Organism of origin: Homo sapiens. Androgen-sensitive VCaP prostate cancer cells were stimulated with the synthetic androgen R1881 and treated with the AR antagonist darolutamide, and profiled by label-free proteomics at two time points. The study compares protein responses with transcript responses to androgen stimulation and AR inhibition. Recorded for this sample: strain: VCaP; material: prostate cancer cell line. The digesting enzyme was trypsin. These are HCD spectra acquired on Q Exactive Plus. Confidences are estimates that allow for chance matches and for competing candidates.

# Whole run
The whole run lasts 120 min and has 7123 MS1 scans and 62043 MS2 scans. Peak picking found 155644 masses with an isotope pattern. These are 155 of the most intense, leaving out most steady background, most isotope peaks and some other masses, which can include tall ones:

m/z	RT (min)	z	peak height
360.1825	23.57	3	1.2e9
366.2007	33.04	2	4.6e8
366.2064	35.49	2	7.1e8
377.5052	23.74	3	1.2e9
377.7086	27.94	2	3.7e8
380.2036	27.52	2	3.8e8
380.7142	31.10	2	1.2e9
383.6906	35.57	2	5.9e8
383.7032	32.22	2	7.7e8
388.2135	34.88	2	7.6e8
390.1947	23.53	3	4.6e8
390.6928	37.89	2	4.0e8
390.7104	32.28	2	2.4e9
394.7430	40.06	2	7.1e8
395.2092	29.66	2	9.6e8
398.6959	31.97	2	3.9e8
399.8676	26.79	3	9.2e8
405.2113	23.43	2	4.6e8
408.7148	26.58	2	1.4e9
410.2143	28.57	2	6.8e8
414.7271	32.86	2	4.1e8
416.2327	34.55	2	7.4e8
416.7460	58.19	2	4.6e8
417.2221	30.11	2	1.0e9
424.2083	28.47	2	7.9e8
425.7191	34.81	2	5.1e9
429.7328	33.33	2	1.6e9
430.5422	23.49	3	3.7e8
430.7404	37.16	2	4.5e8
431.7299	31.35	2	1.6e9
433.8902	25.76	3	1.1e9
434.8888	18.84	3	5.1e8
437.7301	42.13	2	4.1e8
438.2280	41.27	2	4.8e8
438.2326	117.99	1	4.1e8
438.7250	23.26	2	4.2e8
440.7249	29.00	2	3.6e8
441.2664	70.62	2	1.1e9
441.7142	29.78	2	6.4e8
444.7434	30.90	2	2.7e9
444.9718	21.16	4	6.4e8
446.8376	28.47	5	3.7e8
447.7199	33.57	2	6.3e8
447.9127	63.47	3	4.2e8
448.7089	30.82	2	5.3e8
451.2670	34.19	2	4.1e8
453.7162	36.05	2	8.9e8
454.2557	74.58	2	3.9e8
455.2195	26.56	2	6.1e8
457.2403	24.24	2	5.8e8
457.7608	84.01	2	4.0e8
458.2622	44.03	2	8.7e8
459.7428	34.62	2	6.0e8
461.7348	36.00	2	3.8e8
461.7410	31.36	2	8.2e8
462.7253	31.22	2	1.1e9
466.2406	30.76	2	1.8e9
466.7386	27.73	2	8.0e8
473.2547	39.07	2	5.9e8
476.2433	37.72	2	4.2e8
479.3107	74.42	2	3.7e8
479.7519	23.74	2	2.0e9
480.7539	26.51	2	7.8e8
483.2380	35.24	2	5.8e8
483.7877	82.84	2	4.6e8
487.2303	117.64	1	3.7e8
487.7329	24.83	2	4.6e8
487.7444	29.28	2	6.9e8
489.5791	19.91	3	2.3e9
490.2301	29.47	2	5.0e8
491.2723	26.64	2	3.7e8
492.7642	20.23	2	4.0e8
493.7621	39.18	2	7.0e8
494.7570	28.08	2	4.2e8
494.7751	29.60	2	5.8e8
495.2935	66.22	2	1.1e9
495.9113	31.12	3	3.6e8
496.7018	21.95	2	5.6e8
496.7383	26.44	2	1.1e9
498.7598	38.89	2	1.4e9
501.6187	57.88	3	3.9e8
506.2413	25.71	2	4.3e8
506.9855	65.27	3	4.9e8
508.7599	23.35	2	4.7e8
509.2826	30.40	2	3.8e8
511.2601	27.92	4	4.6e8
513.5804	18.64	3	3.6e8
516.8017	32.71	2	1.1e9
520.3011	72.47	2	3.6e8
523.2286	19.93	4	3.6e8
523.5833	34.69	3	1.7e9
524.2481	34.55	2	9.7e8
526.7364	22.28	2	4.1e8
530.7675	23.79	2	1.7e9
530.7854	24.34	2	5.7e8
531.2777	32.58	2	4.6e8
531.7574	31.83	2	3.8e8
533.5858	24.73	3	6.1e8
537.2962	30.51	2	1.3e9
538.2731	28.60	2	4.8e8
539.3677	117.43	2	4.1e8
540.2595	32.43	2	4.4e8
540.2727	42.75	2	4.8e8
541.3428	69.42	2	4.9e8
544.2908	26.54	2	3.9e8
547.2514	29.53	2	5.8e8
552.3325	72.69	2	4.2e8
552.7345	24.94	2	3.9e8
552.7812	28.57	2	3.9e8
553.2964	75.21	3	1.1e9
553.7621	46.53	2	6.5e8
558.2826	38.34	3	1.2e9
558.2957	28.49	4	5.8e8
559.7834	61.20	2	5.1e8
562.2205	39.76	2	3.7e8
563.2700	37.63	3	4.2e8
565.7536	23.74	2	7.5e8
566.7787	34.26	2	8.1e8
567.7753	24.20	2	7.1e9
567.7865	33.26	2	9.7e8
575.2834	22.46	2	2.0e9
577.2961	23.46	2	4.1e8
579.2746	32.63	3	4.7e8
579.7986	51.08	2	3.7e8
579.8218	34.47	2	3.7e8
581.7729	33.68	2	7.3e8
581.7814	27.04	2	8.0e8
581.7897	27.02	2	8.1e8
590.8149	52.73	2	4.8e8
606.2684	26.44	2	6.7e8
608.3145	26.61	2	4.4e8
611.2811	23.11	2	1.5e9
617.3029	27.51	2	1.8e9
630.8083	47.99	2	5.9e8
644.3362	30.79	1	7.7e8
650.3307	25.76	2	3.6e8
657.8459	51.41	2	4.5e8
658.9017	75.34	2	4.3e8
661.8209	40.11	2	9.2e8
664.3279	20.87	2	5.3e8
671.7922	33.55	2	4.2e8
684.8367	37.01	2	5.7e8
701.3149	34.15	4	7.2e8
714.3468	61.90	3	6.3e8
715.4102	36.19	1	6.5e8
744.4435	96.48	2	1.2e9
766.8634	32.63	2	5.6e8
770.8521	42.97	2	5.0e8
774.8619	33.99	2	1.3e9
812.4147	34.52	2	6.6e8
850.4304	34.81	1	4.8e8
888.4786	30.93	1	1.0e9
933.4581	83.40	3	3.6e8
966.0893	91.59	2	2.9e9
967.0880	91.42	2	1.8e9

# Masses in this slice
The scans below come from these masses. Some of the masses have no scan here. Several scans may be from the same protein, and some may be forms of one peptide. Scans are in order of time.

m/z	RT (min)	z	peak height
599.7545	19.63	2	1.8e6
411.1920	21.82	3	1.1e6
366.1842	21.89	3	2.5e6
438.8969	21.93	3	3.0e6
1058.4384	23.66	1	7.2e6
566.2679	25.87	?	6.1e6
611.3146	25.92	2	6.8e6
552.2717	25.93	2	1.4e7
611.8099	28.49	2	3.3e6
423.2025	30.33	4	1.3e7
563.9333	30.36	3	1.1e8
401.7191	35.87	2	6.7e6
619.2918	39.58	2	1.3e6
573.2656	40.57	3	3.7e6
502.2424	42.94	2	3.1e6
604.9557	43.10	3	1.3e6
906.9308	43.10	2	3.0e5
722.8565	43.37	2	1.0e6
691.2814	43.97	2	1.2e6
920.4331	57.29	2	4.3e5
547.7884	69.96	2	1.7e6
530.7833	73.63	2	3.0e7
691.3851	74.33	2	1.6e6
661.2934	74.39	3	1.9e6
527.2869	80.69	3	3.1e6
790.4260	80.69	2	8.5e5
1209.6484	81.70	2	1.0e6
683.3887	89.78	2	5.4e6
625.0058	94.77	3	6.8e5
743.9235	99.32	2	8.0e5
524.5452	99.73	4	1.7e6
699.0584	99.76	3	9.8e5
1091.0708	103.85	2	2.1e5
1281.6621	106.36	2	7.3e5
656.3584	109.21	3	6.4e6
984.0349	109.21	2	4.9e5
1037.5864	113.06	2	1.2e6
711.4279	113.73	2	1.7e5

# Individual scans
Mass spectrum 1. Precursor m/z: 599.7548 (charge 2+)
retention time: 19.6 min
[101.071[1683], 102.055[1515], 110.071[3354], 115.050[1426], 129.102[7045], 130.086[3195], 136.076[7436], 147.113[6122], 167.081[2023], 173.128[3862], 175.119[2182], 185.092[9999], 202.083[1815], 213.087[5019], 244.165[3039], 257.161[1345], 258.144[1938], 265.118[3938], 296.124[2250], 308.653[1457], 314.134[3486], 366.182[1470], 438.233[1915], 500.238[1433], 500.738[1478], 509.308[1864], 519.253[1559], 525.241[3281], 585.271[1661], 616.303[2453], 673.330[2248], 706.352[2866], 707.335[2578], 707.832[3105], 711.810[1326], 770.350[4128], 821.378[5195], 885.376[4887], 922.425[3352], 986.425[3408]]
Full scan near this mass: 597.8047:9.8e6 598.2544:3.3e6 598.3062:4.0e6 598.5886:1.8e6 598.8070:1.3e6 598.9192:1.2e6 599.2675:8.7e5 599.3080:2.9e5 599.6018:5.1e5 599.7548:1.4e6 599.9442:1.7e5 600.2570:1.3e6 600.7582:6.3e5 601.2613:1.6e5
Annotation:
m/z 101.071: imm Q
m/z 129.102: y1-18
m/z 130.086: y1-17
m/z 136.076: imm Y
m/z 147.113: y1
m/z 185.092: a2
m/z 213.087: b2
m/z 257.161: y2-18
m/z 258.144: y2-17
m/z 296.124: b3-18
m/z 314.134: b3
m/z 438.233: y3
m/z 585.271: y4
m/z 706.352: y6-64
m/z 770.350: y6
m/z 821.378: y7-64
m/z 885.376: y7
m/z 922.425: y8-64
m/z 986.425: y8
Likeliest peptide: DPTN[Deamidated]GQM[Oxidation]YQK (near certain, 99%)

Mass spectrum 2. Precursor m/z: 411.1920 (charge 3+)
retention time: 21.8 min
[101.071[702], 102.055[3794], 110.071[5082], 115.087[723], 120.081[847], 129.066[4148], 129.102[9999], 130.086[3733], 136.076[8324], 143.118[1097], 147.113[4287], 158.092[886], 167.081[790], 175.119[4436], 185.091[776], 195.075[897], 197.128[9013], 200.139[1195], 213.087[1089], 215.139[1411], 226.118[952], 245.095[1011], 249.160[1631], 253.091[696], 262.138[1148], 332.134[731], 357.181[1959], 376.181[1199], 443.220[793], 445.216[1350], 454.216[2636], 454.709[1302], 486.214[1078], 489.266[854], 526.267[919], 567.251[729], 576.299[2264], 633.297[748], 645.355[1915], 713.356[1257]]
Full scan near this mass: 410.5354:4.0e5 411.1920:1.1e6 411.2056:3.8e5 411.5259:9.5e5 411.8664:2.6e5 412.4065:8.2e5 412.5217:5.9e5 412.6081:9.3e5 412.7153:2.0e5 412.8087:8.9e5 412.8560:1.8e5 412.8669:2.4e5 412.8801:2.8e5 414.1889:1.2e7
Annotation:
m/z 102.055: a1
m/z 110.071: imm H
m/z 129.102: y1-18
m/z 130.086: y1-17
m/z 147.113: y1
m/z 215.139: a2
m/z 262.138: y2
m/z 357.181: y6^2
m/z 376.181: y3
m/z 486.214: y8-18^2
m/z 489.266: y4
m/z 576.299: y5
m/z 713.356: y6
Likeliest peptide: EIEM[Oxidation]HSINDK (near certain, 99%)

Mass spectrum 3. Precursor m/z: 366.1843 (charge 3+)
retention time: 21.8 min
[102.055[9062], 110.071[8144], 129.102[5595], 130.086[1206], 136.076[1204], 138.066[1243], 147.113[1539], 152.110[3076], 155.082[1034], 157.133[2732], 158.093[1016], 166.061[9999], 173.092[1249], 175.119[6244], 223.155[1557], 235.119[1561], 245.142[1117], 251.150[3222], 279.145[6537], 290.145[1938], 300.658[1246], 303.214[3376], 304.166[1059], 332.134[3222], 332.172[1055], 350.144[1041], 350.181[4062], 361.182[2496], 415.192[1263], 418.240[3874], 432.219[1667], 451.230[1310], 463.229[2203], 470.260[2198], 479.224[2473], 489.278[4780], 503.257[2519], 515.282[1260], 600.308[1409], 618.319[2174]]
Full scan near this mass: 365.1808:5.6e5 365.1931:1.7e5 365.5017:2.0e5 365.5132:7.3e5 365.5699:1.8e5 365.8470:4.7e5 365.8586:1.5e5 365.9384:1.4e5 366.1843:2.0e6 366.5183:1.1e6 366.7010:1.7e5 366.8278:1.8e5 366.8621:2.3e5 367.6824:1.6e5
Annotation:
m/z 102.055: imm E
m/z 110.071: imm H
m/z 129.102: y1-18
m/z 130.086: y1-17
m/z 138.066: a1
m/z 147.113: y1
m/z 152.110: y2^2
m/z 166.061: b1
m/z 245.142: y4^2
m/z 251.150: a2
m/z 279.145: b2
m/z 300.658: y5-18^2
m/z 303.214: y2
m/z 332.172: b3-18
m/z 350.181: b3
m/z 418.240: y3
m/z 451.230: a4
m/z 479.224: b4
m/z 489.278: y4
m/z 600.308: y5-18
m/z 618.319: y5
Likeliest peptide: [Formyl]-HIAEEADRK (very likely, 85%)

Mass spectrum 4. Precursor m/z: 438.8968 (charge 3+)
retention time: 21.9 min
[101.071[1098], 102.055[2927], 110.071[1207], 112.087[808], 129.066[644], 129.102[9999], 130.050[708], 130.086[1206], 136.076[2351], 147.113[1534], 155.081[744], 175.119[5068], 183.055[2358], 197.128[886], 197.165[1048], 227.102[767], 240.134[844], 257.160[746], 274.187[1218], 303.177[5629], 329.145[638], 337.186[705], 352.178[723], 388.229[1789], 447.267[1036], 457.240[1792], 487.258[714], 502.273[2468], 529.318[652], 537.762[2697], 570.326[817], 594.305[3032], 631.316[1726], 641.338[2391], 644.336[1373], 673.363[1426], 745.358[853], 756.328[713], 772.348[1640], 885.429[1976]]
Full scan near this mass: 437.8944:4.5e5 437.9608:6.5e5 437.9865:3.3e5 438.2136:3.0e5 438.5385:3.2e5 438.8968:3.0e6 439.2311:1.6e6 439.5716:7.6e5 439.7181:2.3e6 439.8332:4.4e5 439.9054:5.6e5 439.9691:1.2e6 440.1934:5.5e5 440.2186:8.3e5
Annotation:
m/z 101.071: imm Q
m/z 102.055: imm E
m/z 112.087: imm R-17
m/z 175.119: y1
m/z 240.134: b2-17
m/z 257.160: b2
m/z 274.187: y2
m/z 329.145: internal-QAE
m/z 388.229: y3
m/z 457.240: b4
m/z 502.273: y4
m/z 570.326: b5
m/z 631.316: y5
m/z 745.358: y6
Likeliest peptide: KQAEINENNVR (near certain, 99%)

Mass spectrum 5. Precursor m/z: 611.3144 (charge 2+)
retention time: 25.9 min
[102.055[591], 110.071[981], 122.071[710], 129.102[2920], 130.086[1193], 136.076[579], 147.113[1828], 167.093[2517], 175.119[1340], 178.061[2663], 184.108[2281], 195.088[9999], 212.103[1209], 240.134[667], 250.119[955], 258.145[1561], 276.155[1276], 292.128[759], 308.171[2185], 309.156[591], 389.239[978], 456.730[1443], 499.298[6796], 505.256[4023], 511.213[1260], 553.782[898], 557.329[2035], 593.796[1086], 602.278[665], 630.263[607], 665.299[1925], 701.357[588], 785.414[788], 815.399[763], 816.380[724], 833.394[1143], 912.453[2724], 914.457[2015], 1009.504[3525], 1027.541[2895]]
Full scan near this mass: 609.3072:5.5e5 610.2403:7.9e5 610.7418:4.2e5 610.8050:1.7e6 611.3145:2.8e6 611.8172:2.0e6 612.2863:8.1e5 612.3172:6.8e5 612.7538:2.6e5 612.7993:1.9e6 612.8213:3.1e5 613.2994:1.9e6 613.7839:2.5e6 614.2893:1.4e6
Annotation:
m/z 102.055: imm E
m/z 110.071: imm H
m/z 129.102: y1-18
m/z 130.086: y1-17
m/z 147.113: y1
m/z 167.093: a2
m/z 184.108: internal-NP-28
m/z 195.088: b2
m/z 212.103: internal-NP
m/z 258.145: y2-18
m/z 276.155: y2
m/z 308.171: b3
m/z 389.239: y3
m/z 557.329: y5
m/z 665.299: b6
m/z 785.414: y7
m/z 833.394: b8
m/z 914.457: y8
m/z 1027.541: y9
Likeliest peptide: GHLENNPALEK (near certain, 99%)

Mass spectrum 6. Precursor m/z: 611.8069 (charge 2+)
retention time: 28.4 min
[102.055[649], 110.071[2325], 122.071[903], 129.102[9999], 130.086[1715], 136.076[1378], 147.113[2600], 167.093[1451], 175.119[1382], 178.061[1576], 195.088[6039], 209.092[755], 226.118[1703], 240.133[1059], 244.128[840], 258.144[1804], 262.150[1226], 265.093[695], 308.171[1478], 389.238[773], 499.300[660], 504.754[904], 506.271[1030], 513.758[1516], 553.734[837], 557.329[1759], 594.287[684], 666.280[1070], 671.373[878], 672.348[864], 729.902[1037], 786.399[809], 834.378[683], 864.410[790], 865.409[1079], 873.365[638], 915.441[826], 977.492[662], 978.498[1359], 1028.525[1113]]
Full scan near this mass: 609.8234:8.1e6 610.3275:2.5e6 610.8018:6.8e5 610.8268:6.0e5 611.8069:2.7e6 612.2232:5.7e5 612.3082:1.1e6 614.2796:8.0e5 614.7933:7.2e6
Compared with scan 5, this peptide measures about 0.99 Da heavier. Shared peaks include that scan's b2, b3, y1, y3 and y5. Shifted by that mass: that scan's b6 to 666.280, b8 to 834.378, y7 to 786.399, y8 to 915.441, y9 to 1028.525.
Annotation:
m/z 102.055: imm E
m/z 110.071: imm H
m/z 129.102: y1-18
m/z 130.086: y1-17
m/z 147.113: y1
m/z 167.093: a2
m/z 195.088: b2
m/z 258.144: y2-18
m/z 308.171: b3
m/z 389.238: y3
m/z 557.329: y5
m/z 666.280: b6
m/z 671.373: y6
m/z 786.399: y7
m/z 834.378: b8
m/z 915.441: y8
m/z 1028.525: y9
Likeliest peptide: GHLEN[Deamidated]NPALEK (likely, 75%); else GHLENN[Deamidated]PALEK (long shot, 25%)
Too few site-determining ions to place the modification firmly.

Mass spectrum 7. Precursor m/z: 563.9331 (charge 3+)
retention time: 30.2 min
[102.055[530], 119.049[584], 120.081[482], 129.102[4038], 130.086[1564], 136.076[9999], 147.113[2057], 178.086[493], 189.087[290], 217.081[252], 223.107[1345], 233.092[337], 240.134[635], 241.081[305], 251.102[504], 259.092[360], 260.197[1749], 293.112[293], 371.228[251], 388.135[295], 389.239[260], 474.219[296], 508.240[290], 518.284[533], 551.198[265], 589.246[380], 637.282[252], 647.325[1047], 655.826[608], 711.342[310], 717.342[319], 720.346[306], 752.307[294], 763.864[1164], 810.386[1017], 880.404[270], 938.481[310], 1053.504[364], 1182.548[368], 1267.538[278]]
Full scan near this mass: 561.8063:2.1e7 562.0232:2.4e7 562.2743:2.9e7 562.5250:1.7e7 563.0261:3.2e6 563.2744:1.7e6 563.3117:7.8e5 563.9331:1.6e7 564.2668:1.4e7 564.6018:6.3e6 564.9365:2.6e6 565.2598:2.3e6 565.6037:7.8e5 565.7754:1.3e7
Annotation:
m/z 102.055: imm E
m/z 129.102: y1-18
m/z 130.086: y1-17
m/z 136.076: imm Y
m/z 147.113: y1
m/z 189.087: internal-SE-28
m/z 217.081: internal-SE
m/z 223.107: a2
m/z 233.092: b2-18
m/z 241.081: internal-EE-18
m/z 251.102: b2
m/z 259.092: internal-EE
m/z 260.197: y2
m/z 293.112: internal-YE
m/z 371.228: y3-18
m/z 388.135: internal-EEE
m/z 389.239: y3
m/z 474.219: internal-SEKE
m/z 508.240: b4
m/z 518.284: y4
m/z 551.198: internal-YEEE
m/z 637.282: b5
m/z 647.325: y5
m/z 655.826: y10^2
m/z 711.342: y11-18^2
m/z 720.346: y11^2
m/z 752.307: b6
m/z 763.864: y12^2
m/z 810.386: y6
m/z 880.404: b7
m/z 938.481: y7
m/z 1053.504: y8
m/z 1182.548: y9
Likeliest peptide: YSEKEDKYEEEIK (near certain, 99%)

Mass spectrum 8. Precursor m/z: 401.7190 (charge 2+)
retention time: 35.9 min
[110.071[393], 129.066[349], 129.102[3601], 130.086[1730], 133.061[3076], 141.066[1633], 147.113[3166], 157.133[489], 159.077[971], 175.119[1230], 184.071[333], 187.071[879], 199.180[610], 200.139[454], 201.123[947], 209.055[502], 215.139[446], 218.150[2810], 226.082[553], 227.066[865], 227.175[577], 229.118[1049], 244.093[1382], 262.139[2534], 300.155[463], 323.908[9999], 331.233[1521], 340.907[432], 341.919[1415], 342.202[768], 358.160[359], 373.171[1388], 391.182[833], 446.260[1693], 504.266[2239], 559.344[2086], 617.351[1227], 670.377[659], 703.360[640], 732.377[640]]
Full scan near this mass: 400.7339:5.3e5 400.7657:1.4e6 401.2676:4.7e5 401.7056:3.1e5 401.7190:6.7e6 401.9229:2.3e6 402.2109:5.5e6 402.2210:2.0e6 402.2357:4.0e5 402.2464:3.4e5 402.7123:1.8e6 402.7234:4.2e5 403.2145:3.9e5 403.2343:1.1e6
Annotation:
m/z 129.102: y1-18
m/z 130.086: y1-17
m/z 147.113: y1
m/z 200.139: y2-18
m/z 201.123: y2-17
m/z 218.150: y2
m/z 226.082: b2-18
m/z 227.066: b2-17
m/z 244.093: b2
m/z 331.233: y3
m/z 342.202: internal-LDI
m/z 446.260: y4
m/z 559.344: y5
m/z 670.377: y6-17
Likeliest peptide: DQLDIAK (near certain, 99%)
Likely also present: ADILEDK (2+), giving b2 187.071, y2 262.139, b3 300.155, y3 391.182, y4 504.266, y5 617.351, y6 732.377

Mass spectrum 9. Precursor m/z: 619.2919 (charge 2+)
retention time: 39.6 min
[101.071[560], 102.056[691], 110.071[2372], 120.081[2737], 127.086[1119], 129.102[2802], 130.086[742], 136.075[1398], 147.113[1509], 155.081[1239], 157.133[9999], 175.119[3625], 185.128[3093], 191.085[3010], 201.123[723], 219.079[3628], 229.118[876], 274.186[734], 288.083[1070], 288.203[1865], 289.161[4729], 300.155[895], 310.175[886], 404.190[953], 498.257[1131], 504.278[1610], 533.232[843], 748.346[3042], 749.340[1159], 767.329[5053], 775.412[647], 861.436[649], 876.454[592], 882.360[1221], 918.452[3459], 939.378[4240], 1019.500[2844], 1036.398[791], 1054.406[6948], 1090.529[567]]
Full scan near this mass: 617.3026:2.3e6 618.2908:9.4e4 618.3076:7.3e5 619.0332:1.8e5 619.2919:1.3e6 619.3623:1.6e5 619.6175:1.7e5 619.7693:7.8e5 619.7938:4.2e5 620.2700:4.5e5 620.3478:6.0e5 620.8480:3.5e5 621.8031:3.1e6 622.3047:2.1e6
Annotation:
m/z 102.056: imm E
m/z 155.081: b2-64
m/z 175.119: y1
m/z 191.085: a2
m/z 219.079: b2
m/z 288.203: y2
m/z 504.278: y4
m/z 748.346: y6
m/z 861.436: y7
m/z 918.452: y8
m/z 1019.500: y9
m/z 1090.529: y10
Likeliest peptide: M[Oxidation]ATGIEDSELR (near certain, 99%)
Likely also present: ALDGDFSEDNR (2+), giving b2 185.128, y2 289.161, b3 300.155, y3 404.190, y4 533.232, y6 767.329, y7 882.360, y8 939.378, y9 1054.406

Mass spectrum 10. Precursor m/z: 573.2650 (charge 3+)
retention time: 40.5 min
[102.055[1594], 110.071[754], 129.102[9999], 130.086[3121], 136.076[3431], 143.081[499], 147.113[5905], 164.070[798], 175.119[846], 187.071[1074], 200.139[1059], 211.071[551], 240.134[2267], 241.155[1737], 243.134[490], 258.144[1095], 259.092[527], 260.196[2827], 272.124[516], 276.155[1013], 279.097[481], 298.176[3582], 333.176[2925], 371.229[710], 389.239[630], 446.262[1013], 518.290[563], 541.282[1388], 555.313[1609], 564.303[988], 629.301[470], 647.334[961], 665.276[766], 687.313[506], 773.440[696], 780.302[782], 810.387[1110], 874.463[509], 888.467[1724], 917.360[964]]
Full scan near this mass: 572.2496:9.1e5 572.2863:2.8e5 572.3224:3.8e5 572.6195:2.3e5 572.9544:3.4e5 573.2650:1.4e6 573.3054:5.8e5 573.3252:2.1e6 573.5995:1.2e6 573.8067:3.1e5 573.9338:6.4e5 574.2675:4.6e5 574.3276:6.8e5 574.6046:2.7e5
Relative to scan 7, the neutral mass is about 28.00 Da heavier. The peaks in common include scan 7's y1, y2, y3 and y6. Shifted by that mass: that scan's b2 to 279.097, b5 to 665.276, b6 to 780.302.
Annotation:
m/z 102.055: imm E
m/z 129.102: y1-18
m/z 130.086: y1-17
m/z 136.076: imm Y
m/z 147.113: y1
m/z 164.070: a1
m/z 260.196: y2
m/z 279.097: b2
m/z 371.229: y3-18
m/z 389.239: y3
m/z 665.276: b5
m/z 780.302: b6
m/z 810.387: y6
Likeliest peptide: [Formyl]-YSEKEDKYEEEIK (likely, 80%); else YS[Formyl]EKEDKYEEEIK (long shot, 5%)
Too few site-determining ions to place the modification firmly.

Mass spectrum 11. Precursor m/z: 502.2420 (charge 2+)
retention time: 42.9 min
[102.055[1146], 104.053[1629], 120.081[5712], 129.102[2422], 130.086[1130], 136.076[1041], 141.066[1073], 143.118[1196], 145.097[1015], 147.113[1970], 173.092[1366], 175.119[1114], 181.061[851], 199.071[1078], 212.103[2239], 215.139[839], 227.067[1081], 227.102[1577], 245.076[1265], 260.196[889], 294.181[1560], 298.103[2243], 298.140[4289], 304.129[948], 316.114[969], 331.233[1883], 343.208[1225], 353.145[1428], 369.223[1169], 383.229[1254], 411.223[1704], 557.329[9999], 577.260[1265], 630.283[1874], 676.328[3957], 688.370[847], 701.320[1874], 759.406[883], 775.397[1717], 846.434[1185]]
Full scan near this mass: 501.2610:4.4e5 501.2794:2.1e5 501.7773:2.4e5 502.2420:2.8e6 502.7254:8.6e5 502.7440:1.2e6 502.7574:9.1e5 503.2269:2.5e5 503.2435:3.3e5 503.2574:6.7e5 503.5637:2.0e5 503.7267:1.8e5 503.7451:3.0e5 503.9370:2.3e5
Annotation:
m/z 102.055: a1
m/z 104.053: imm M
m/z 129.102: y1-18
m/z 130.086: y1-17
m/z 147.113: y1
m/z 227.067: b2-18
m/z 245.076: b2
m/z 260.196: y2
m/z 298.103: b3-18
m/z 298.140: internal-PEA
m/z 316.114: b3
m/z 331.233: y3
m/z 411.223: internal-PEAL
m/z 557.329: y5
m/z 688.370: y6
m/z 759.406: y7
Likeliest peptide: EDAMPEALK (near certain, 99%)

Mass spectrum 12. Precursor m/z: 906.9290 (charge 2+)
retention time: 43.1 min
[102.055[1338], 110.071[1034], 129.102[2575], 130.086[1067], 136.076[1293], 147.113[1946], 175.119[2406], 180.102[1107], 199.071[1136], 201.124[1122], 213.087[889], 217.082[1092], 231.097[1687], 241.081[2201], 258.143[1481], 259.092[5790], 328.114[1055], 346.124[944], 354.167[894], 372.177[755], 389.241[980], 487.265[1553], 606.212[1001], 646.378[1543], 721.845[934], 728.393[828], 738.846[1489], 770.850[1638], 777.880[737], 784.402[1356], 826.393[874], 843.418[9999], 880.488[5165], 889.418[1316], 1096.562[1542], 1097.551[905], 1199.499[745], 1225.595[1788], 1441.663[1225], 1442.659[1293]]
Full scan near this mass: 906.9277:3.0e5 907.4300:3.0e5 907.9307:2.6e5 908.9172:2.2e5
Annotation:
m/z 102.055: a1
m/z 110.071: imm H
m/z 129.102: y1-18
m/z 130.086: y1-17
m/z 147.113: y1
m/z 199.071: internal-SE-18
m/z 201.124: internal-IS
m/z 217.082: internal-SE
m/z 231.097: a2
m/z 241.081: b2-18
m/z 258.143: y2-18
m/z 259.092: b2
m/z 328.114: internal-SEE-18
m/z 346.124: internal-SEE
m/z 354.167: b3-18
m/z 372.177: b3
m/z 389.241: y3
m/z 646.378: y6
m/z 777.880: y14^2
m/z 880.488: y8
m/z 1096.562: y10
m/z 1225.595: y11
m/z 1441.663: y13
m/z 1442.659: y13 iso1
Likeliest peptide: EEISEESEPHGSLLEK (near certain, 99%)

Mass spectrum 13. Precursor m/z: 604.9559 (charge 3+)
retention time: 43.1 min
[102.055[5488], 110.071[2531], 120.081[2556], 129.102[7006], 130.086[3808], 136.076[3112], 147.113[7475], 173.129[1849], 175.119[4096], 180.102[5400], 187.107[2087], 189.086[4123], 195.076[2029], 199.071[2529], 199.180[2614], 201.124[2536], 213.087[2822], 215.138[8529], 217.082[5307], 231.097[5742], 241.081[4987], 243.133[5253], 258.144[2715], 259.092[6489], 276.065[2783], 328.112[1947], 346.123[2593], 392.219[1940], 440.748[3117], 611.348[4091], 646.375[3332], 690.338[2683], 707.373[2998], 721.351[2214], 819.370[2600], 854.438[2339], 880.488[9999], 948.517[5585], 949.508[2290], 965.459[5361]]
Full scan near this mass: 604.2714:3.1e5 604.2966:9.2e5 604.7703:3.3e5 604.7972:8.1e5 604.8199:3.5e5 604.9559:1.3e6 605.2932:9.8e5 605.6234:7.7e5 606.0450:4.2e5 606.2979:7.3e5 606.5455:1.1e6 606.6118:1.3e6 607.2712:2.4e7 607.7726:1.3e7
Same neutral mass as scan 12, at another charge and at about the same time. Shared peaks include that scan's b2, y1, y6 and y8.
Annotation:
m/z 102.055: a1
m/z 110.071: imm H
m/z 129.102: y1-18
m/z 130.086: y1-17
m/z 147.113: y1
m/z 231.097: a2
m/z 241.081: b2-18
m/z 258.144: y2-18
m/z 259.092: b2
m/z 328.112: internal-SEE-18
m/z 346.123: internal-SEE
m/z 392.219: y7^2
m/z 440.748: y8^2
m/z 646.375: y6
m/z 721.351: y13^2
m/z 880.488: y8
Likeliest peptide: EEISEESEPHGSLLEK (very likely, 90%)

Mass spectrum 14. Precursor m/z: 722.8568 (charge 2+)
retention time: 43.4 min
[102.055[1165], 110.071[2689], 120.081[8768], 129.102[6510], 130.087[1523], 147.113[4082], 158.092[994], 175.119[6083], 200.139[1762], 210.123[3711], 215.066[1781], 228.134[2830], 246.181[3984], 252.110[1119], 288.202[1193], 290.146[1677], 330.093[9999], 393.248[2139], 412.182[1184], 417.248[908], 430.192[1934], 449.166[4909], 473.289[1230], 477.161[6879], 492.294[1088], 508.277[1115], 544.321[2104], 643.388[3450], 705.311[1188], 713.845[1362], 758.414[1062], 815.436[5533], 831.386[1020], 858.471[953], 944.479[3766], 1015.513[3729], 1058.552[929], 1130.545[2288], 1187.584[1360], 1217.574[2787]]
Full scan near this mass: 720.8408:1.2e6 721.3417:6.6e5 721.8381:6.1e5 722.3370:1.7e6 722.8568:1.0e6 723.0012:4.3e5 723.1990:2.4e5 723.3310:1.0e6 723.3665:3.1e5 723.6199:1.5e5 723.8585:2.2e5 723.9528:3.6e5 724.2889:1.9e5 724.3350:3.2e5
Annotation:
m/z 102.055: imm E
m/z 129.102: a1
m/z 158.092: y1-17
m/z 175.119: y1
m/z 200.139: a2
m/z 210.123: b2-18
m/z 228.134: b2
m/z 412.182: b4-18
m/z 430.192: b4
m/z 544.321: y5
m/z 643.388: y6
m/z 713.845: parent-18^2
m/z 758.414: y7
m/z 815.436: y8
m/z 944.479: y9
m/z 1015.513: y10
m/z 1130.545: y11
m/z 1217.574: y12
Likeliest peptide: [Formyl]-KASDAEGDVAALNR (likely, 65%)

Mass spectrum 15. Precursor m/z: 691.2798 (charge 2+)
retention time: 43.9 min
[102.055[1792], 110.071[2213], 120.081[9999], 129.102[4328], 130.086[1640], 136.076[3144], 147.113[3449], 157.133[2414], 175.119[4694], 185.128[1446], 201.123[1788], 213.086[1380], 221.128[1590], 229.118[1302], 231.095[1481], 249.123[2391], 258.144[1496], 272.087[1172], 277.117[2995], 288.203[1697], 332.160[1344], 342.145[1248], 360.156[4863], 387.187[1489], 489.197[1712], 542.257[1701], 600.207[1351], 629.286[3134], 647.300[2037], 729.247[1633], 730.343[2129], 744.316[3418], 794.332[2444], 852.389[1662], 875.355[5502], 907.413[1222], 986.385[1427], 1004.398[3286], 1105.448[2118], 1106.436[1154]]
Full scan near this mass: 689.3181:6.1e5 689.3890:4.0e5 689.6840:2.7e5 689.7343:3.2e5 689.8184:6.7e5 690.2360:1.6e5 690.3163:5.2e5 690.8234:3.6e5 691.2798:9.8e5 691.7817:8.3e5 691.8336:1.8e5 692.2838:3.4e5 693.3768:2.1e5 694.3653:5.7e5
Annotation:
m/z 102.055: a1
m/z 110.071: imm H
m/z 120.081: imm F
m/z 129.102: y1-18
m/z 130.086: y1-17
m/z 147.113: y1
m/z 249.123: a2
m/z 258.144: y2-18
m/z 277.117: b2
m/z 360.156: b3-18
m/z 387.187: y3-18
m/z 489.197: b4-18
m/z 542.257: y4
m/z 629.286: y5
m/z 744.316: y6
m/z 875.355: y7
m/z 986.385: y8-18
m/z 1004.398: y8
m/z 1105.448: y9
Likeliest peptide: [Formyl]-TFTEMDSHEEK (very likely, 85%)

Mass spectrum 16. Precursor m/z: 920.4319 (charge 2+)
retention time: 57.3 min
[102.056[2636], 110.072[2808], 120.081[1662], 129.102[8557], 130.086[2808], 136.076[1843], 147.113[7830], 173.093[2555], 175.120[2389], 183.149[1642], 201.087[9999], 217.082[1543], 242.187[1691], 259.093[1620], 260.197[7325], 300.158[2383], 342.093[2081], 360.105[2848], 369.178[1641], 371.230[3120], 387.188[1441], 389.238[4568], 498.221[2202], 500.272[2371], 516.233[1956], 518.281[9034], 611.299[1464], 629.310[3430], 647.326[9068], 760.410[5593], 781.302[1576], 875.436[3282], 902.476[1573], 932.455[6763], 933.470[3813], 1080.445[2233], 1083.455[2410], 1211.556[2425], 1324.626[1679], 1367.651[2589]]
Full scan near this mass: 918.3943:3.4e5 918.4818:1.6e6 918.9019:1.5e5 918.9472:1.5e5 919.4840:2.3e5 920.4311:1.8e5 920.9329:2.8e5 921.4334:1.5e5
Annotation:
m/z 102.056: imm E
m/z 129.102: y1-18
m/z 130.086: y1-17
m/z 147.113: y1
m/z 173.093: a2
m/z 201.087: b2
m/z 217.082: internal-SE
m/z 242.187: y2-18
m/z 259.093: internal-EE
m/z 260.197: y2
m/z 300.158: b3
m/z 369.178: b4-18
m/z 371.230: y3-18
m/z 387.188: b4
m/z 389.238: y3
m/z 498.221: b5-18
m/z 500.272: y4-18
m/z 516.233: b5
m/z 518.281: y4
m/z 611.299: b6-18
m/z 629.310: b6
m/z 647.326: y5
m/z 760.410: y6
m/z 875.436: y7
m/z 932.455: y8
m/z 1080.445: b10
m/z 1083.455: y9
m/z 1211.556: y10
m/z 1324.626: y11
Likeliest peptide: AEVSELKC[Trioxidation]GDLEEELK (very likely, 90%)

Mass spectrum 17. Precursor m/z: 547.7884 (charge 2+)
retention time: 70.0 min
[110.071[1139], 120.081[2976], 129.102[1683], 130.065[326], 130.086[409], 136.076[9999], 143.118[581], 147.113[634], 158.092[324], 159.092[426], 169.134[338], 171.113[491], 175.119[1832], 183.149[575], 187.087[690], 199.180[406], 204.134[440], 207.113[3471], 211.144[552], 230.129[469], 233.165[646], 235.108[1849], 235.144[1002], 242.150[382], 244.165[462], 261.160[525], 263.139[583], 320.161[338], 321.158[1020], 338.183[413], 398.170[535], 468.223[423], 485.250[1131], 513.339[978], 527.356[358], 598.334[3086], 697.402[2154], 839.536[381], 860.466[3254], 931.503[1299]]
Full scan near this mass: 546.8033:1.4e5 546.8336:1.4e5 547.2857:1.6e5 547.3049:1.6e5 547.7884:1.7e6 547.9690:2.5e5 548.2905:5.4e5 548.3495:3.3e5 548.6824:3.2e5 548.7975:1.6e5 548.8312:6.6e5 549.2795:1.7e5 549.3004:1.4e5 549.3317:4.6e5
Annotation:
m/z 120.081: imm F
m/z 136.076: imm Y
m/z 158.092: y1-17
m/z 175.119: y1
m/z 207.113: a2
m/z 233.165: internal-LF-28
m/z 235.108: b2
m/z 235.144: internal-YV-28
m/z 261.160: internal-LF
m/z 263.139: internal-YV
m/z 321.158: y2-17
m/z 338.183: y2
m/z 398.170: b3
m/z 468.223: y3-17
m/z 485.250: y3
m/z 598.334: y4
m/z 697.402: y5
m/z 860.466: y6
m/z 931.503: y7
Likeliest peptide: YAYVLFYR (near certain, 99%)

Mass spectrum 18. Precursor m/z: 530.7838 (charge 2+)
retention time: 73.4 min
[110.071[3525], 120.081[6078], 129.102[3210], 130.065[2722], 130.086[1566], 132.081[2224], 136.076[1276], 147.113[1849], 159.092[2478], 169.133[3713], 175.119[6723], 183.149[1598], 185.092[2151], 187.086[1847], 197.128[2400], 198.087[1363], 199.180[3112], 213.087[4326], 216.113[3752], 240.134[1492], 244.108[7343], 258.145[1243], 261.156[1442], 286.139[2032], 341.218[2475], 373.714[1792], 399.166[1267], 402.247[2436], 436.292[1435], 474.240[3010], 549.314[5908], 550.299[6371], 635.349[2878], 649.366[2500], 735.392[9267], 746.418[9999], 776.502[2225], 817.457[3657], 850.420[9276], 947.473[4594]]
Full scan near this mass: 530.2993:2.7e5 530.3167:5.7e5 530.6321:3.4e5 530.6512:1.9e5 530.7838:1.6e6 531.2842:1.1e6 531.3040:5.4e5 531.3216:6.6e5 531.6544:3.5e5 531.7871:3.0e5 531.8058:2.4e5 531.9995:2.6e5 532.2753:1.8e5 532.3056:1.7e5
Annotation:
m/z 120.081: imm F
m/z 159.092: imm W
m/z 175.119: y1
m/z 216.113: a2
m/z 244.108: b2
m/z 373.714: y6^2
m/z 550.299: y4
m/z 649.366: y5
m/z 746.418: y6
m/z 817.457: y7
Likeliest peptide: GWAPVFLDR (very likely, 90%)
Likely also present: IPDWFLNR (2+), giving y3 402.247, y4 549.314, y5 735.392, y6 850.420, y7 947.473

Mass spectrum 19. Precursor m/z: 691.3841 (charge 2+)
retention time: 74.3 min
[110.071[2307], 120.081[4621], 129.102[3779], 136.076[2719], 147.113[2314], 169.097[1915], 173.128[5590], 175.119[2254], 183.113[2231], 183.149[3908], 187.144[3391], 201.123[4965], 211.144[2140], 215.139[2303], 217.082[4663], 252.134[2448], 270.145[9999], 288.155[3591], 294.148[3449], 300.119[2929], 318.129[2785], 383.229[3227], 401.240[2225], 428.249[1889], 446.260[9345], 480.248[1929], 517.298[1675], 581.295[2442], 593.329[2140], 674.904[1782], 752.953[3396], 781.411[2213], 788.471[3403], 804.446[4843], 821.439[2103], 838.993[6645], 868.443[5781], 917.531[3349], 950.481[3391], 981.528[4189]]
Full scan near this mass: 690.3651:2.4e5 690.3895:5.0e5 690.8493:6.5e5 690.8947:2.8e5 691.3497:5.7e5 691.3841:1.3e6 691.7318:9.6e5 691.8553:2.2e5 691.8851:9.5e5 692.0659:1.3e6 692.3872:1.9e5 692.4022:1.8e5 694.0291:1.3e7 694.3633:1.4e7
Annotation:
m/z 129.102: y1-18
m/z 147.113: y1
m/z 173.128: a2
m/z 183.113: b2-18
m/z 201.123: b2
m/z 270.145: b3-18
m/z 288.155: b3
m/z 294.148: y2
m/z 383.229: b4-18
m/z 401.240: b4
m/z 480.248: y4
m/z 517.298: y5-64
m/z 581.295: y5
m/z 781.411: y7
m/z 804.446: y8-64
m/z 868.443: y8
m/z 917.531: y9-64
m/z 981.528: y9
Likeliest peptide: ISSILSSLTSVM[Oxidation]K (near certain, 99%)

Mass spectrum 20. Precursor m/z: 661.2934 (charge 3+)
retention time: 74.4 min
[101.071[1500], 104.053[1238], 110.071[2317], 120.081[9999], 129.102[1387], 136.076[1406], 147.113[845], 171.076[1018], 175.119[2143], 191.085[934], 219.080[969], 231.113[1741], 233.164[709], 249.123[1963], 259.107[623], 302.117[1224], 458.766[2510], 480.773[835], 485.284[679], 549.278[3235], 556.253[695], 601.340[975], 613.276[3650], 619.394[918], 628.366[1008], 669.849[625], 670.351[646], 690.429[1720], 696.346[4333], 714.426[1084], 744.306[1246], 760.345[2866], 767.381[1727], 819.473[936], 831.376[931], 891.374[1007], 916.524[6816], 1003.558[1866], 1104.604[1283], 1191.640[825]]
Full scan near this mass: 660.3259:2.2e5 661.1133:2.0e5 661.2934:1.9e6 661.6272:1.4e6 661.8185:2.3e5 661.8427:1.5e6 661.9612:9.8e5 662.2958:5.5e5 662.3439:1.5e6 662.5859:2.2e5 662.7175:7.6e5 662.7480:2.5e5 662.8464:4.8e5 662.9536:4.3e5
Annotation:
m/z 101.071: imm Q
m/z 104.053: imm M
m/z 110.071: imm H
m/z 120.081: imm F
m/z 175.119: y1
m/z 249.123: a2
m/z 259.107: b2-18
m/z 549.278: y5-64
m/z 556.253: y4
m/z 613.276: y5
m/z 696.346: y6-64
m/z 744.306: b6-18
m/z 760.345: y6
m/z 767.381: y7-64
m/z 831.376: y7
m/z 891.374: b7-18
Likeliest peptide: EFSFHNFNQAFGFM[Oxidation]SR (very likely, 90%)

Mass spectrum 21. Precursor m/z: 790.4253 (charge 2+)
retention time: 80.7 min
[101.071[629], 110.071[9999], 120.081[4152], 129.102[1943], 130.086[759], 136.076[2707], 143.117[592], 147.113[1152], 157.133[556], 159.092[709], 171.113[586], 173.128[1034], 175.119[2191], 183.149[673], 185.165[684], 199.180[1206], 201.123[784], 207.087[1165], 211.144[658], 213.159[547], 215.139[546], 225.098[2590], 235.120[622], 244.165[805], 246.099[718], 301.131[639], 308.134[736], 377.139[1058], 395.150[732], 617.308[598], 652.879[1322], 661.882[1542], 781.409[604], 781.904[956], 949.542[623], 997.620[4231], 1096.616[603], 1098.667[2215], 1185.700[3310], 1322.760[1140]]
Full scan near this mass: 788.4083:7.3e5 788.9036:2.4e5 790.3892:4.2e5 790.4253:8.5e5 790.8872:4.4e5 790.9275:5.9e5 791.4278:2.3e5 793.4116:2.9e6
Annotation:
m/z 110.071: imm H
m/z 159.092: imm W
m/z 173.128: internal-LS-28
m/z 175.119: y1
m/z 183.149: internal-PL-28
m/z 201.123: internal-LS
m/z 207.087: internal-HS-18
m/z 211.144: internal-PL
m/z 225.098: internal-HS
m/z 235.120: internal-PH
m/z 377.139: b3-18
m/z 395.150: b3
m/z 652.879: y11-18^2
m/z 661.882: y11^2
m/z 781.904: parent-17^2
m/z 997.620: y8
m/z 1098.667: y9
m/z 1185.700: y10
m/z 1322.760: y11
Likeliest peptide: C[Carbamidomethyl]PHSTPLWLLLSR (very likely, 90%)

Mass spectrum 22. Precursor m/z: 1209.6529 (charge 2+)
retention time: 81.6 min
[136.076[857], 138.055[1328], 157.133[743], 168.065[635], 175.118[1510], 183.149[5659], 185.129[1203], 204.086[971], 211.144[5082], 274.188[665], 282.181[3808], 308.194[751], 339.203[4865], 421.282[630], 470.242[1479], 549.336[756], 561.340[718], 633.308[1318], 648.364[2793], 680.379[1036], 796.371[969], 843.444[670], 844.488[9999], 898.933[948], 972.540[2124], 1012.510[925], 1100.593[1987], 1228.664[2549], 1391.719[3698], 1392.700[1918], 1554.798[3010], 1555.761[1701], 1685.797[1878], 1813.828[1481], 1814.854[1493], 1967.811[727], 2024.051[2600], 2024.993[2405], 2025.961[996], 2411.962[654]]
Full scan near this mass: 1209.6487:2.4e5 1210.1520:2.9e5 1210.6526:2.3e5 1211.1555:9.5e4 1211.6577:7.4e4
Annotation:
m/z 136.076: imm Y
m/z 157.133: a2
m/z 175.118: y1
m/z 183.149: internal-IP-28
m/z 185.129: b2
m/z 211.144: internal-IP
m/z 274.188: y2
m/z 282.181: b3
m/z 308.194: internal-PLP
m/z 339.203: internal-PIQ
m/z 421.282: internal-IPLP
m/z 470.242: internal-PIQM
m/z 549.336: internal-PLPIQ
m/z 561.340: y5
m/z 633.308: internal-PIQMY
m/z 648.364: y6
m/z 680.379: internal-PLPIQM
m/z 796.371: internal-PIQMYY
m/z 844.488: y8
m/z 898.933: y15-17^2
m/z 972.540: y9
m/z 1012.510: y17^2
m/z 1100.593: y10
m/z 1228.664: y11
m/z 1391.719: y12
m/z 1554.798: y13
m/z 2024.051: y17
Likeliest peptide: AIPLPIQMYYQQQPVSTSVVR (near certain, 99%)

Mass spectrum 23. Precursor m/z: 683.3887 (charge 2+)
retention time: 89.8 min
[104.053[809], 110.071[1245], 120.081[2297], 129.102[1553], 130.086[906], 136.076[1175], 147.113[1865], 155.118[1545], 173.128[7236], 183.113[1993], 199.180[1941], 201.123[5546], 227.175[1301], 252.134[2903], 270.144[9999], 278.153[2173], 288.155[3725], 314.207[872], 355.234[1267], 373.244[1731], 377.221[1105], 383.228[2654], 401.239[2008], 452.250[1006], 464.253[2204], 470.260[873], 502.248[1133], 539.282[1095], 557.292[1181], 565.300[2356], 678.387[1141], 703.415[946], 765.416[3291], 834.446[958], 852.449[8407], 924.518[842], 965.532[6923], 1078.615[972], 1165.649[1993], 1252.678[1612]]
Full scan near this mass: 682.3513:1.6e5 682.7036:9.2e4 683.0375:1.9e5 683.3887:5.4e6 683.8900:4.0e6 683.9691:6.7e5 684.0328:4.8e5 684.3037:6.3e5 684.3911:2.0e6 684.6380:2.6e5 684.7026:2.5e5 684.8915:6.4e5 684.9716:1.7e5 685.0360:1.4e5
Against scan 19, this peptide measures about 15.99 Da lighter. Shared peaks include that scan's b2, b3, b4 and y1. Shifted by that mass: scan 19's y2 to 278.153, y4 to 464.253, y5 to 565.300, y7 to 765.416, y8 to 852.449.
Annotation:
m/z 104.053: imm M
m/z 129.102: y1-18
m/z 130.086: y1-17
m/z 147.113: y1
m/z 173.128: a2
m/z 183.113: b2-18
m/z 199.180: internal-IL-28
m/z 201.123: b2
m/z 227.175: internal-IL
m/z 270.144: b3-18
m/z 278.153: y2
m/z 288.155: b3
m/z 314.207: internal-SIL
m/z 373.244: a4
m/z 377.221: y3
m/z 383.228: b4-18
m/z 401.239: b4
m/z 464.253: y4
m/z 565.300: y5
m/z 678.387: y6
m/z 765.416: y7
m/z 852.449: y8
m/z 965.532: y9
m/z 1078.615: y10
m/z 1165.649: y11
m/z 1252.678: y12
Likeliest peptide: ISSILSSLTSVMK (near certain, 99%)

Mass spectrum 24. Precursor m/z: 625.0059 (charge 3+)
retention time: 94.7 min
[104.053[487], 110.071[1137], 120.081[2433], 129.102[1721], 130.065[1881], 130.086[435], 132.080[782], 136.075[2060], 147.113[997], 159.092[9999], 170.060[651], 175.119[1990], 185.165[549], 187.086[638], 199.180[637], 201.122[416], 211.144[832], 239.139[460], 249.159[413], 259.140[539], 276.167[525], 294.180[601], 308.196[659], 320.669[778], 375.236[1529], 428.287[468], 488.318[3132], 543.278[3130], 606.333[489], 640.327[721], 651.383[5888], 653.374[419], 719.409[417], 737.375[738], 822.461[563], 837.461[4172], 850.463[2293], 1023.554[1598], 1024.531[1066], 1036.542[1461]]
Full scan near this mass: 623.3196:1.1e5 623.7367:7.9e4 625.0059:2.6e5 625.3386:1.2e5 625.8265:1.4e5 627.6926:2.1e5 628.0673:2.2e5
Annotation:
m/z 136.075: imm Y
m/z 159.092: imm W
m/z 175.119: y1
m/z 201.122: internal-VT
m/z 211.144: internal-LP
m/z 259.140: y2-17
m/z 276.167: y2
m/z 308.196: internal-LPP
m/z 320.669: b6^2
m/z 375.236: y3
m/z 488.318: y4
m/z 543.278: b5
m/z 640.327: b6
m/z 651.383: y5
m/z 737.375: b7
m/z 837.461: y6
m/z 850.463: b8
m/z 1023.554: y7
m/z 1036.542: b9
Likeliest peptide: KEGDLPPLWWYIVTR (near certain, 99%)

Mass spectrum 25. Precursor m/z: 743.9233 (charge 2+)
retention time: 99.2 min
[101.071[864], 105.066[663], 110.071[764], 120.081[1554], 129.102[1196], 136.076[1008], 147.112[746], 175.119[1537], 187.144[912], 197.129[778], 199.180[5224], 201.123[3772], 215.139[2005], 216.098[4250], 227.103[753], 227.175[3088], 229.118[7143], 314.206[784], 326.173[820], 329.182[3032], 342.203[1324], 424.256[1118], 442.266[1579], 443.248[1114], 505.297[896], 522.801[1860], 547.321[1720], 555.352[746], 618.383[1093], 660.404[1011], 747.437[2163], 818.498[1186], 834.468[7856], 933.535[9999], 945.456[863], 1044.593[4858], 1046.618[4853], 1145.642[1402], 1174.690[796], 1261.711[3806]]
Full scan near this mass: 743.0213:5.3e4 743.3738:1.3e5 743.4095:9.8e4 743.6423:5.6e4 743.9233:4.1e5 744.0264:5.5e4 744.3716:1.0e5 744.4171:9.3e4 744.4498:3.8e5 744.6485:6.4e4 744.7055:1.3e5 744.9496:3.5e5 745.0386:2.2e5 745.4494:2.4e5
Annotation:
m/z 129.102: y1-18
m/z 147.112: y1
m/z 201.123: a2
m/z 229.118: b2
m/z 314.206: a3
m/z 342.203: b3
m/z 443.248: b4
m/z 505.297: y5
m/z 522.801: y10^2
m/z 618.383: y6
m/z 818.498: y8
m/z 1044.593: y10
m/z 1145.642: y11
Likeliest peptide: VEITPESILSALSK (near certain, 99%)
Likely also present: LISQIVSSITASLR (2+), giving y1 175.119, b2 227.175, b4 442.266, y5 547.321, b5 555.352, y6 660.404, y7 747.437, y8 834.468, y9 933.535, y10 1046.618, y12 1261.711

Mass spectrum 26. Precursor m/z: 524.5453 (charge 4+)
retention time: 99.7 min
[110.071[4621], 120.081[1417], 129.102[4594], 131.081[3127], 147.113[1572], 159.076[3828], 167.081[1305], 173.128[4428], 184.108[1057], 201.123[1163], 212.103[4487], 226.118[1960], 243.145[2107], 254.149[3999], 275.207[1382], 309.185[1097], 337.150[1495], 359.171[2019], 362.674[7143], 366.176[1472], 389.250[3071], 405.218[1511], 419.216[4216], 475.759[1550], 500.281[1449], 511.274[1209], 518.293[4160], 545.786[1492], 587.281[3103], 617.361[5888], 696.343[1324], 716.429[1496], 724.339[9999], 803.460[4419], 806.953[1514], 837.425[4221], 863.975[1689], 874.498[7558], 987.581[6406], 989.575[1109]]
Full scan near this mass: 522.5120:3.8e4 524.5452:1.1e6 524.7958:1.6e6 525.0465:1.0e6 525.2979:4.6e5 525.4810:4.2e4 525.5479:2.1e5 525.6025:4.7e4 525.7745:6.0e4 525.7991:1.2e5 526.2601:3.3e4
Annotation:
m/z 110.071: imm H
m/z 120.081: imm F
m/z 129.102: y1-18
m/z 131.081: a2
m/z 147.113: y1
m/z 159.076: b2
m/z 173.128: internal-SL-28
m/z 184.108: internal-PN-28
m/z 201.123: internal-SL
m/z 212.103: internal-PN
m/z 243.145: internal-NK
m/z 254.149: b3-18
m/z 275.207: y2
m/z 309.185: y5^2
m/z 359.171: internal-PNF
m/z 366.176: internal-LDH
m/z 389.250: y3
m/z 500.281: y4-18
m/z 518.293: y4
m/z 545.786: b10-18^2
m/z 587.281: internal-PNFLD
m/z 617.361: y5
m/z 716.429: y6
m/z 724.339: internal-PNFLDH
m/z 803.460: y7
m/z 806.953: y14^2
m/z 863.975: y15^2
m/z 874.498: y8
m/z 987.581: y9
Likeliest peptide: ASLPNFLDHIIASVVENKK (near certain, 99%)

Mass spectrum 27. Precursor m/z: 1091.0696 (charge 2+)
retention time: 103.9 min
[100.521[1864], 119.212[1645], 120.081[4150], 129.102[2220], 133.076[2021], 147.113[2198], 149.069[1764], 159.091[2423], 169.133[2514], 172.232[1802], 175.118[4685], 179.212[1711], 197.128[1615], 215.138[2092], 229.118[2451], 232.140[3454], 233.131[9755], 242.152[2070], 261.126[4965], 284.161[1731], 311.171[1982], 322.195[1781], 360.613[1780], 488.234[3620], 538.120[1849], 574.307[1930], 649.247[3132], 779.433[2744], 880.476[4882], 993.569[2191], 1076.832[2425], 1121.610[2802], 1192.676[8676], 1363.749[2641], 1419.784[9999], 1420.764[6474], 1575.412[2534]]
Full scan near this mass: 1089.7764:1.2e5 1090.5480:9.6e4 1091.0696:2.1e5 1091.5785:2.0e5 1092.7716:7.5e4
Annotation:
m/z 120.081: imm F
m/z 175.118: y1
m/z 197.128: b2-64
m/z 215.138: internal-IT
m/z 229.118: internal-DI
m/z 232.140: y2
m/z 233.131: a2
m/z 261.126: b2
m/z 284.161: b3-64
m/z 649.247: b6
m/z 779.433: y7
m/z 880.476: y8
m/z 993.569: y9
m/z 1121.610: y10
m/z 1192.676: y11
m/z 1419.784: y14
Likeliest peptide: M[Oxidation]ISEGDIGGIAQITSSLFLGR (near certain, 99%)

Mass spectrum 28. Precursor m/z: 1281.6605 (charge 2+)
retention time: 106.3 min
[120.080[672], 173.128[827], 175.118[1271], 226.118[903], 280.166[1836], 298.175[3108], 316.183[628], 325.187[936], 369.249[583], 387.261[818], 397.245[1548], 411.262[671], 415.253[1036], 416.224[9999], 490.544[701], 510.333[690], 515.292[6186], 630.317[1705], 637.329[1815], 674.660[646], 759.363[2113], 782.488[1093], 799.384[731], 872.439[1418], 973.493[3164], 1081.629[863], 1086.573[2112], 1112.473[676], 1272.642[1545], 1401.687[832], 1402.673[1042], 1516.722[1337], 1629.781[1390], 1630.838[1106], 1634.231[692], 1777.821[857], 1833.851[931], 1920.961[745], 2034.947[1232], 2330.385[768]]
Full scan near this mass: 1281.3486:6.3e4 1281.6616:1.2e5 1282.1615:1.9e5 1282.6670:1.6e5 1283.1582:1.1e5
Annotation:
m/z 120.080: imm F
m/z 175.118: y1
m/z 298.175: b3-18
m/z 316.183: b3
m/z 387.261: a4
m/z 397.245: b4-18
m/z 415.253: b4
m/z 416.224: y4
m/z 510.333: b5-18
m/z 515.292: y5
m/z 630.317: y6
m/z 759.363: y7
m/z 872.439: y8
m/z 973.493: y9
m/z 1086.573: y10
m/z 1272.642: y11
m/z 1401.687: y12
m/z 1516.722: y13
m/z 1629.781: y14
m/z 1920.961: y17
m/z 2034.947: y18
Likeliest peptide: LTTVLNSGFLDEWLTLEDVPSGR (near certain, 99%)

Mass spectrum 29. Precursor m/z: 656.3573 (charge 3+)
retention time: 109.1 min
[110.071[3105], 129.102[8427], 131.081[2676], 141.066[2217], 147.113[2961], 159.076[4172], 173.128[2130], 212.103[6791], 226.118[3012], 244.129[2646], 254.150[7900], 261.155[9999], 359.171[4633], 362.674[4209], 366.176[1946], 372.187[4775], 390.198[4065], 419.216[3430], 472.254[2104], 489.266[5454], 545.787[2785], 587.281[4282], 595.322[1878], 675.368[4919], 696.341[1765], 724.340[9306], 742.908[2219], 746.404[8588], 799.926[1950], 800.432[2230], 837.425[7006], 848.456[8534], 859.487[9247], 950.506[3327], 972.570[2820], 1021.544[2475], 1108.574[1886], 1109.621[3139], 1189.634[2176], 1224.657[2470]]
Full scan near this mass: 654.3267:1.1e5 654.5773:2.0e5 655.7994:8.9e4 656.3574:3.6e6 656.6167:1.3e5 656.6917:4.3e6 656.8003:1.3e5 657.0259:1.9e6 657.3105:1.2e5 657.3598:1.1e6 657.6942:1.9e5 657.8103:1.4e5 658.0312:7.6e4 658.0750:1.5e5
Relative to scan 26, the neutral mass is about 128.10 Da lighter. The peaks in common include that scan's b2 and y1. Moved by the same mass: scan 26's y3 to 261.155 (y2 here), y4 to 390.198 (y3 here), y5 to 489.266 (y4 here), y7 to 675.368 (y6 here), y8 to 746.404 (y7 here).
Annotation:
m/z 110.071: imm H
m/z 129.102: y1-18
m/z 131.081: y2^2
m/z 141.066: b2-18
m/z 147.113: y1
m/z 159.076: b2
m/z 212.103: internal-PN
m/z 244.129: y2-17
m/z 254.150: b3-18
m/z 261.155: y2
m/z 359.171: internal-PNF
m/z 366.176: internal-LDH
m/z 372.187: y3-18
m/z 390.198: y3
m/z 472.254: internal-LPNF
m/z 489.266: y4
m/z 545.787: b10-18^2
m/z 587.281: internal-PNFLD
m/z 675.368: y6
m/z 724.340: internal-PNFLDH
m/z 742.908: y13^2
m/z 746.404: y7
m/z 799.926: y14^2
m/z 800.432: y14^2 iso1
m/z 848.456: y15^2
m/z 859.487: y8
m/z 972.570: y9
m/z 1108.574: b10
m/z 1109.621: y10
m/z 1224.657: y11
Likeliest peptide: ASLPNFLDHIIASVVENK (near certain, 99%)

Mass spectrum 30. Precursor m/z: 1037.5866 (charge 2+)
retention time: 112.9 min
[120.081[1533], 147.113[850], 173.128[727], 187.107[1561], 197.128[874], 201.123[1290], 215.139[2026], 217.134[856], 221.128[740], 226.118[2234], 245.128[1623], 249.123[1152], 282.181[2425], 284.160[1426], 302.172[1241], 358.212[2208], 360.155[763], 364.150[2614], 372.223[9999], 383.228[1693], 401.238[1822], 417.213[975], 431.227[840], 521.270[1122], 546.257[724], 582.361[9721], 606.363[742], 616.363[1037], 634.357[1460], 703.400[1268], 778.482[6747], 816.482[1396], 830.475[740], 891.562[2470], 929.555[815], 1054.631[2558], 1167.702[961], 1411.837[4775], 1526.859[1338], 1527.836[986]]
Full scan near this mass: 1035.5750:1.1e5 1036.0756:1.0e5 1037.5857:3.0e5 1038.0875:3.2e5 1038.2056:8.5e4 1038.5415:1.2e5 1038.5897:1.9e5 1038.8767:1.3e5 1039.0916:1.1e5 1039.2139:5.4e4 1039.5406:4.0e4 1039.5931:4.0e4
Annotation:
m/z 120.081: imm F
m/z 147.113: y1
m/z 173.128: internal-SI-28
m/z 187.107: b2
m/z 197.128: internal-PV
m/z 201.123: internal-SI
m/z 215.139: internal-IT
m/z 217.134: internal-PF-28
m/z 221.128: internal-TF-28
m/z 226.118: internal-PQ
m/z 245.128: internal-PF
m/z 249.123: internal-TF
m/z 282.181: b3-18
m/z 284.160: internal-SIT-18
m/z 302.172: internal-SIT
m/z 358.212: internal-PFL
m/z 360.155: internal-FDP
m/z 364.150: internal-TFD
m/z 372.223: y3
m/z 383.228: b4-18
m/z 401.238: b4
m/z 582.361: y5
m/z 634.357: internal-PFLYL
m/z 778.482: y7
m/z 891.562: y8
m/z 1054.631: y9
m/z 1167.702: y10
m/z 1411.837: y12
m/z 1526.859: y13
Likeliest peptide: VSITFDPFLYLPVPLPQK (near certain, 99%)

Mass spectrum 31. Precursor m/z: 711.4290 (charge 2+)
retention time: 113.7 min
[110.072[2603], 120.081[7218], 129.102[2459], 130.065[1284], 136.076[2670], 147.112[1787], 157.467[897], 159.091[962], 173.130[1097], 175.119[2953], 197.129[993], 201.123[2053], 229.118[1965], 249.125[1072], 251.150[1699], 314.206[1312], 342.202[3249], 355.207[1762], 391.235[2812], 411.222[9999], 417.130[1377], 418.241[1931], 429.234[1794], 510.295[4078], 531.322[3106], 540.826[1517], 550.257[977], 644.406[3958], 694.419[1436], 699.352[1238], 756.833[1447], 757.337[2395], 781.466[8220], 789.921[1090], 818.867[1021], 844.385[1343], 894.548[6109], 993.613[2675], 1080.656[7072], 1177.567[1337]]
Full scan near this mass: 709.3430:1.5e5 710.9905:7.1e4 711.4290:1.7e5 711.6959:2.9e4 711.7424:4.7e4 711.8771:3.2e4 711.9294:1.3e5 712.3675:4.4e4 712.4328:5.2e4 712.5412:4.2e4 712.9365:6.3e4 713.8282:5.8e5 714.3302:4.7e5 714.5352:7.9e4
Annotation:
m/z 110.072: imm H
m/z 175.119: y1
m/z 201.123: a2
m/z 229.118: b2
m/z 251.150: internal-IH
m/z 314.206: a3
m/z 342.202: b3
m/z 391.235: y7^2
m/z 411.222: b4-18
m/z 418.241: y4
m/z 429.234: b4
m/z 510.295: b5-18
m/z 531.322: y5
m/z 540.826: y10^2
m/z 644.406: y6
m/z 781.466: y7
m/z 894.548: y8
m/z 993.613: y9
m/z 1080.656: y10
Likeliest peptide: [Formyl]-SLISVIHLITAAR (very likely, 85%)

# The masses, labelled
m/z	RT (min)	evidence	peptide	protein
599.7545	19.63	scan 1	DPTN[Deamidated]GQM[Oxidation]YQK	UBE4A
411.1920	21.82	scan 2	EIEM[Oxidation]HSINDK	KDSR
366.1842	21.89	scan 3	[Formyl]-HIAEEADRK	TPM4 (or a close relative)
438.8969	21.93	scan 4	KQAEINENNVR	MBIP
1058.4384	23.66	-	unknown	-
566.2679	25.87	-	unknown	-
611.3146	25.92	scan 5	GHLENNPALEK	RPLP0 (or a close relative)
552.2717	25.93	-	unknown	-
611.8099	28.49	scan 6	GHLEN[Deamidated]NPALEK (site uncertain)	RPLP0 (or a close relative)
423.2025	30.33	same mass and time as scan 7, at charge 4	YSEKEDKYEEEIK	TPM4 (or a close relative)
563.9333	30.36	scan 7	YSEKEDKYEEEIK	TPM4 (or a close relative)
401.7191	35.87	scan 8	DQLDIAK	TTC27
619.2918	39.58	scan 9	M[Oxidation]ATGIEDSELR	CUL4A
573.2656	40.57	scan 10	[Formyl]-YSEKEDKYEEEIK (site uncertain)	TPM4 (or a close relative)
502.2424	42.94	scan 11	EDAMPEALK	FARP1
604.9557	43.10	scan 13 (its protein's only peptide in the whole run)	EEISEESEPHGSLLEK	ZFP3 (rests on one peptide)
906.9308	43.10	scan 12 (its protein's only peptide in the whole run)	EEISEESEPHGSLLEK	ZFP3 (rests on one peptide)
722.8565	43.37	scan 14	[Formyl]-KASDAEGDVAALNR (uncertain)	TPM4, if the peptide is right
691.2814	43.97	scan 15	[Formyl]-TFTEMDSHEEK	ARCN1
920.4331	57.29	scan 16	AEVSELKC[Trioxidation]GDLEEELK	TPM4 (or a close relative)
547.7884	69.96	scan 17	YAYVLFYR	USP19
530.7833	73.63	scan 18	GWAPVFLDR	NUBP2
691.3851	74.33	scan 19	ISSILSSLTSVM[Oxidation]K	RPRD2
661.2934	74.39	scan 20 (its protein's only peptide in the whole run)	EFSFHNFNQAFGFM[Oxidation]SR	PCBD2 (rests on one peptide)
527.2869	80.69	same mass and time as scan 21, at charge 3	C[Carbamidomethyl]PHSTPLWLLLSR	PRPF6
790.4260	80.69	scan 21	C[Carbamidomethyl]PHSTPLWLLLSR	PRPF6
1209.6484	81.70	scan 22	AIPLPIQMYYQQQPVSTSVVR	ARID2
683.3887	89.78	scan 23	ISSILSSLTSVMK	RPRD2
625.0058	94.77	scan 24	KEGDLPPLWWYIVTR	NDUFB9
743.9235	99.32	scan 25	VEITPESILSALSK	RPRD2
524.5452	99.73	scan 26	ASLPNFLDHIIASVVENKK	KDM3B
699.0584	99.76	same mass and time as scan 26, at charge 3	ASLPNFLDHIIASVVENKK	KDM3B
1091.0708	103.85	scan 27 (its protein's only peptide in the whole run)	M[Oxidation]ISEGDIGGIAQITSSLFLGR	DUSP14 (rests on one peptide)
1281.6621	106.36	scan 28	LTTVLNSGFLDEWLTLEDVPSGR	ESYT1
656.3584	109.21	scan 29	ASLPNFLDHIIASVVENK	KDM3B
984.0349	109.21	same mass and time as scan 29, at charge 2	ASLPNFLDHIIASVVENK	KDM3B
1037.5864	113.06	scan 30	VSITFDPFLYLPVPLPQK	USP19
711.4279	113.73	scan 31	[Formyl]-SLISVIHLITAAR	CDIPT

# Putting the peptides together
- Scans 3, 7, 10 and 16: 3 peptides of Isoform 2 of Tropomyosin alpha-4 chain (TPM4, P67936-2). These scans cover residues 153-161, 183-198 and 214-226 of its 284 residues. Each could also come from a close relative. Scan 14 may belong here too.
- Scans 17 and 30: 2 peptides of Ubiquitin carboxyl-terminal hydrolase 19 (USP19, O94966). These scans cover residues 662-679 and 1205-1212 of its 1318 residues.
- Scans 19, 23 and 25: 2 peptides of Regulation of nuclear pre-mRNA domain-containing protein 2 (RPRD2, Q5VT52). These scans cover residues 456-468 and 514-527 of its 1461 residues.
- Scans 26 and 29: 2 peptides of Lysine-specific demethylase 3B (KDM3B, Q7LBC6). These scans cover residues 1330-1348 of its 1761 residues.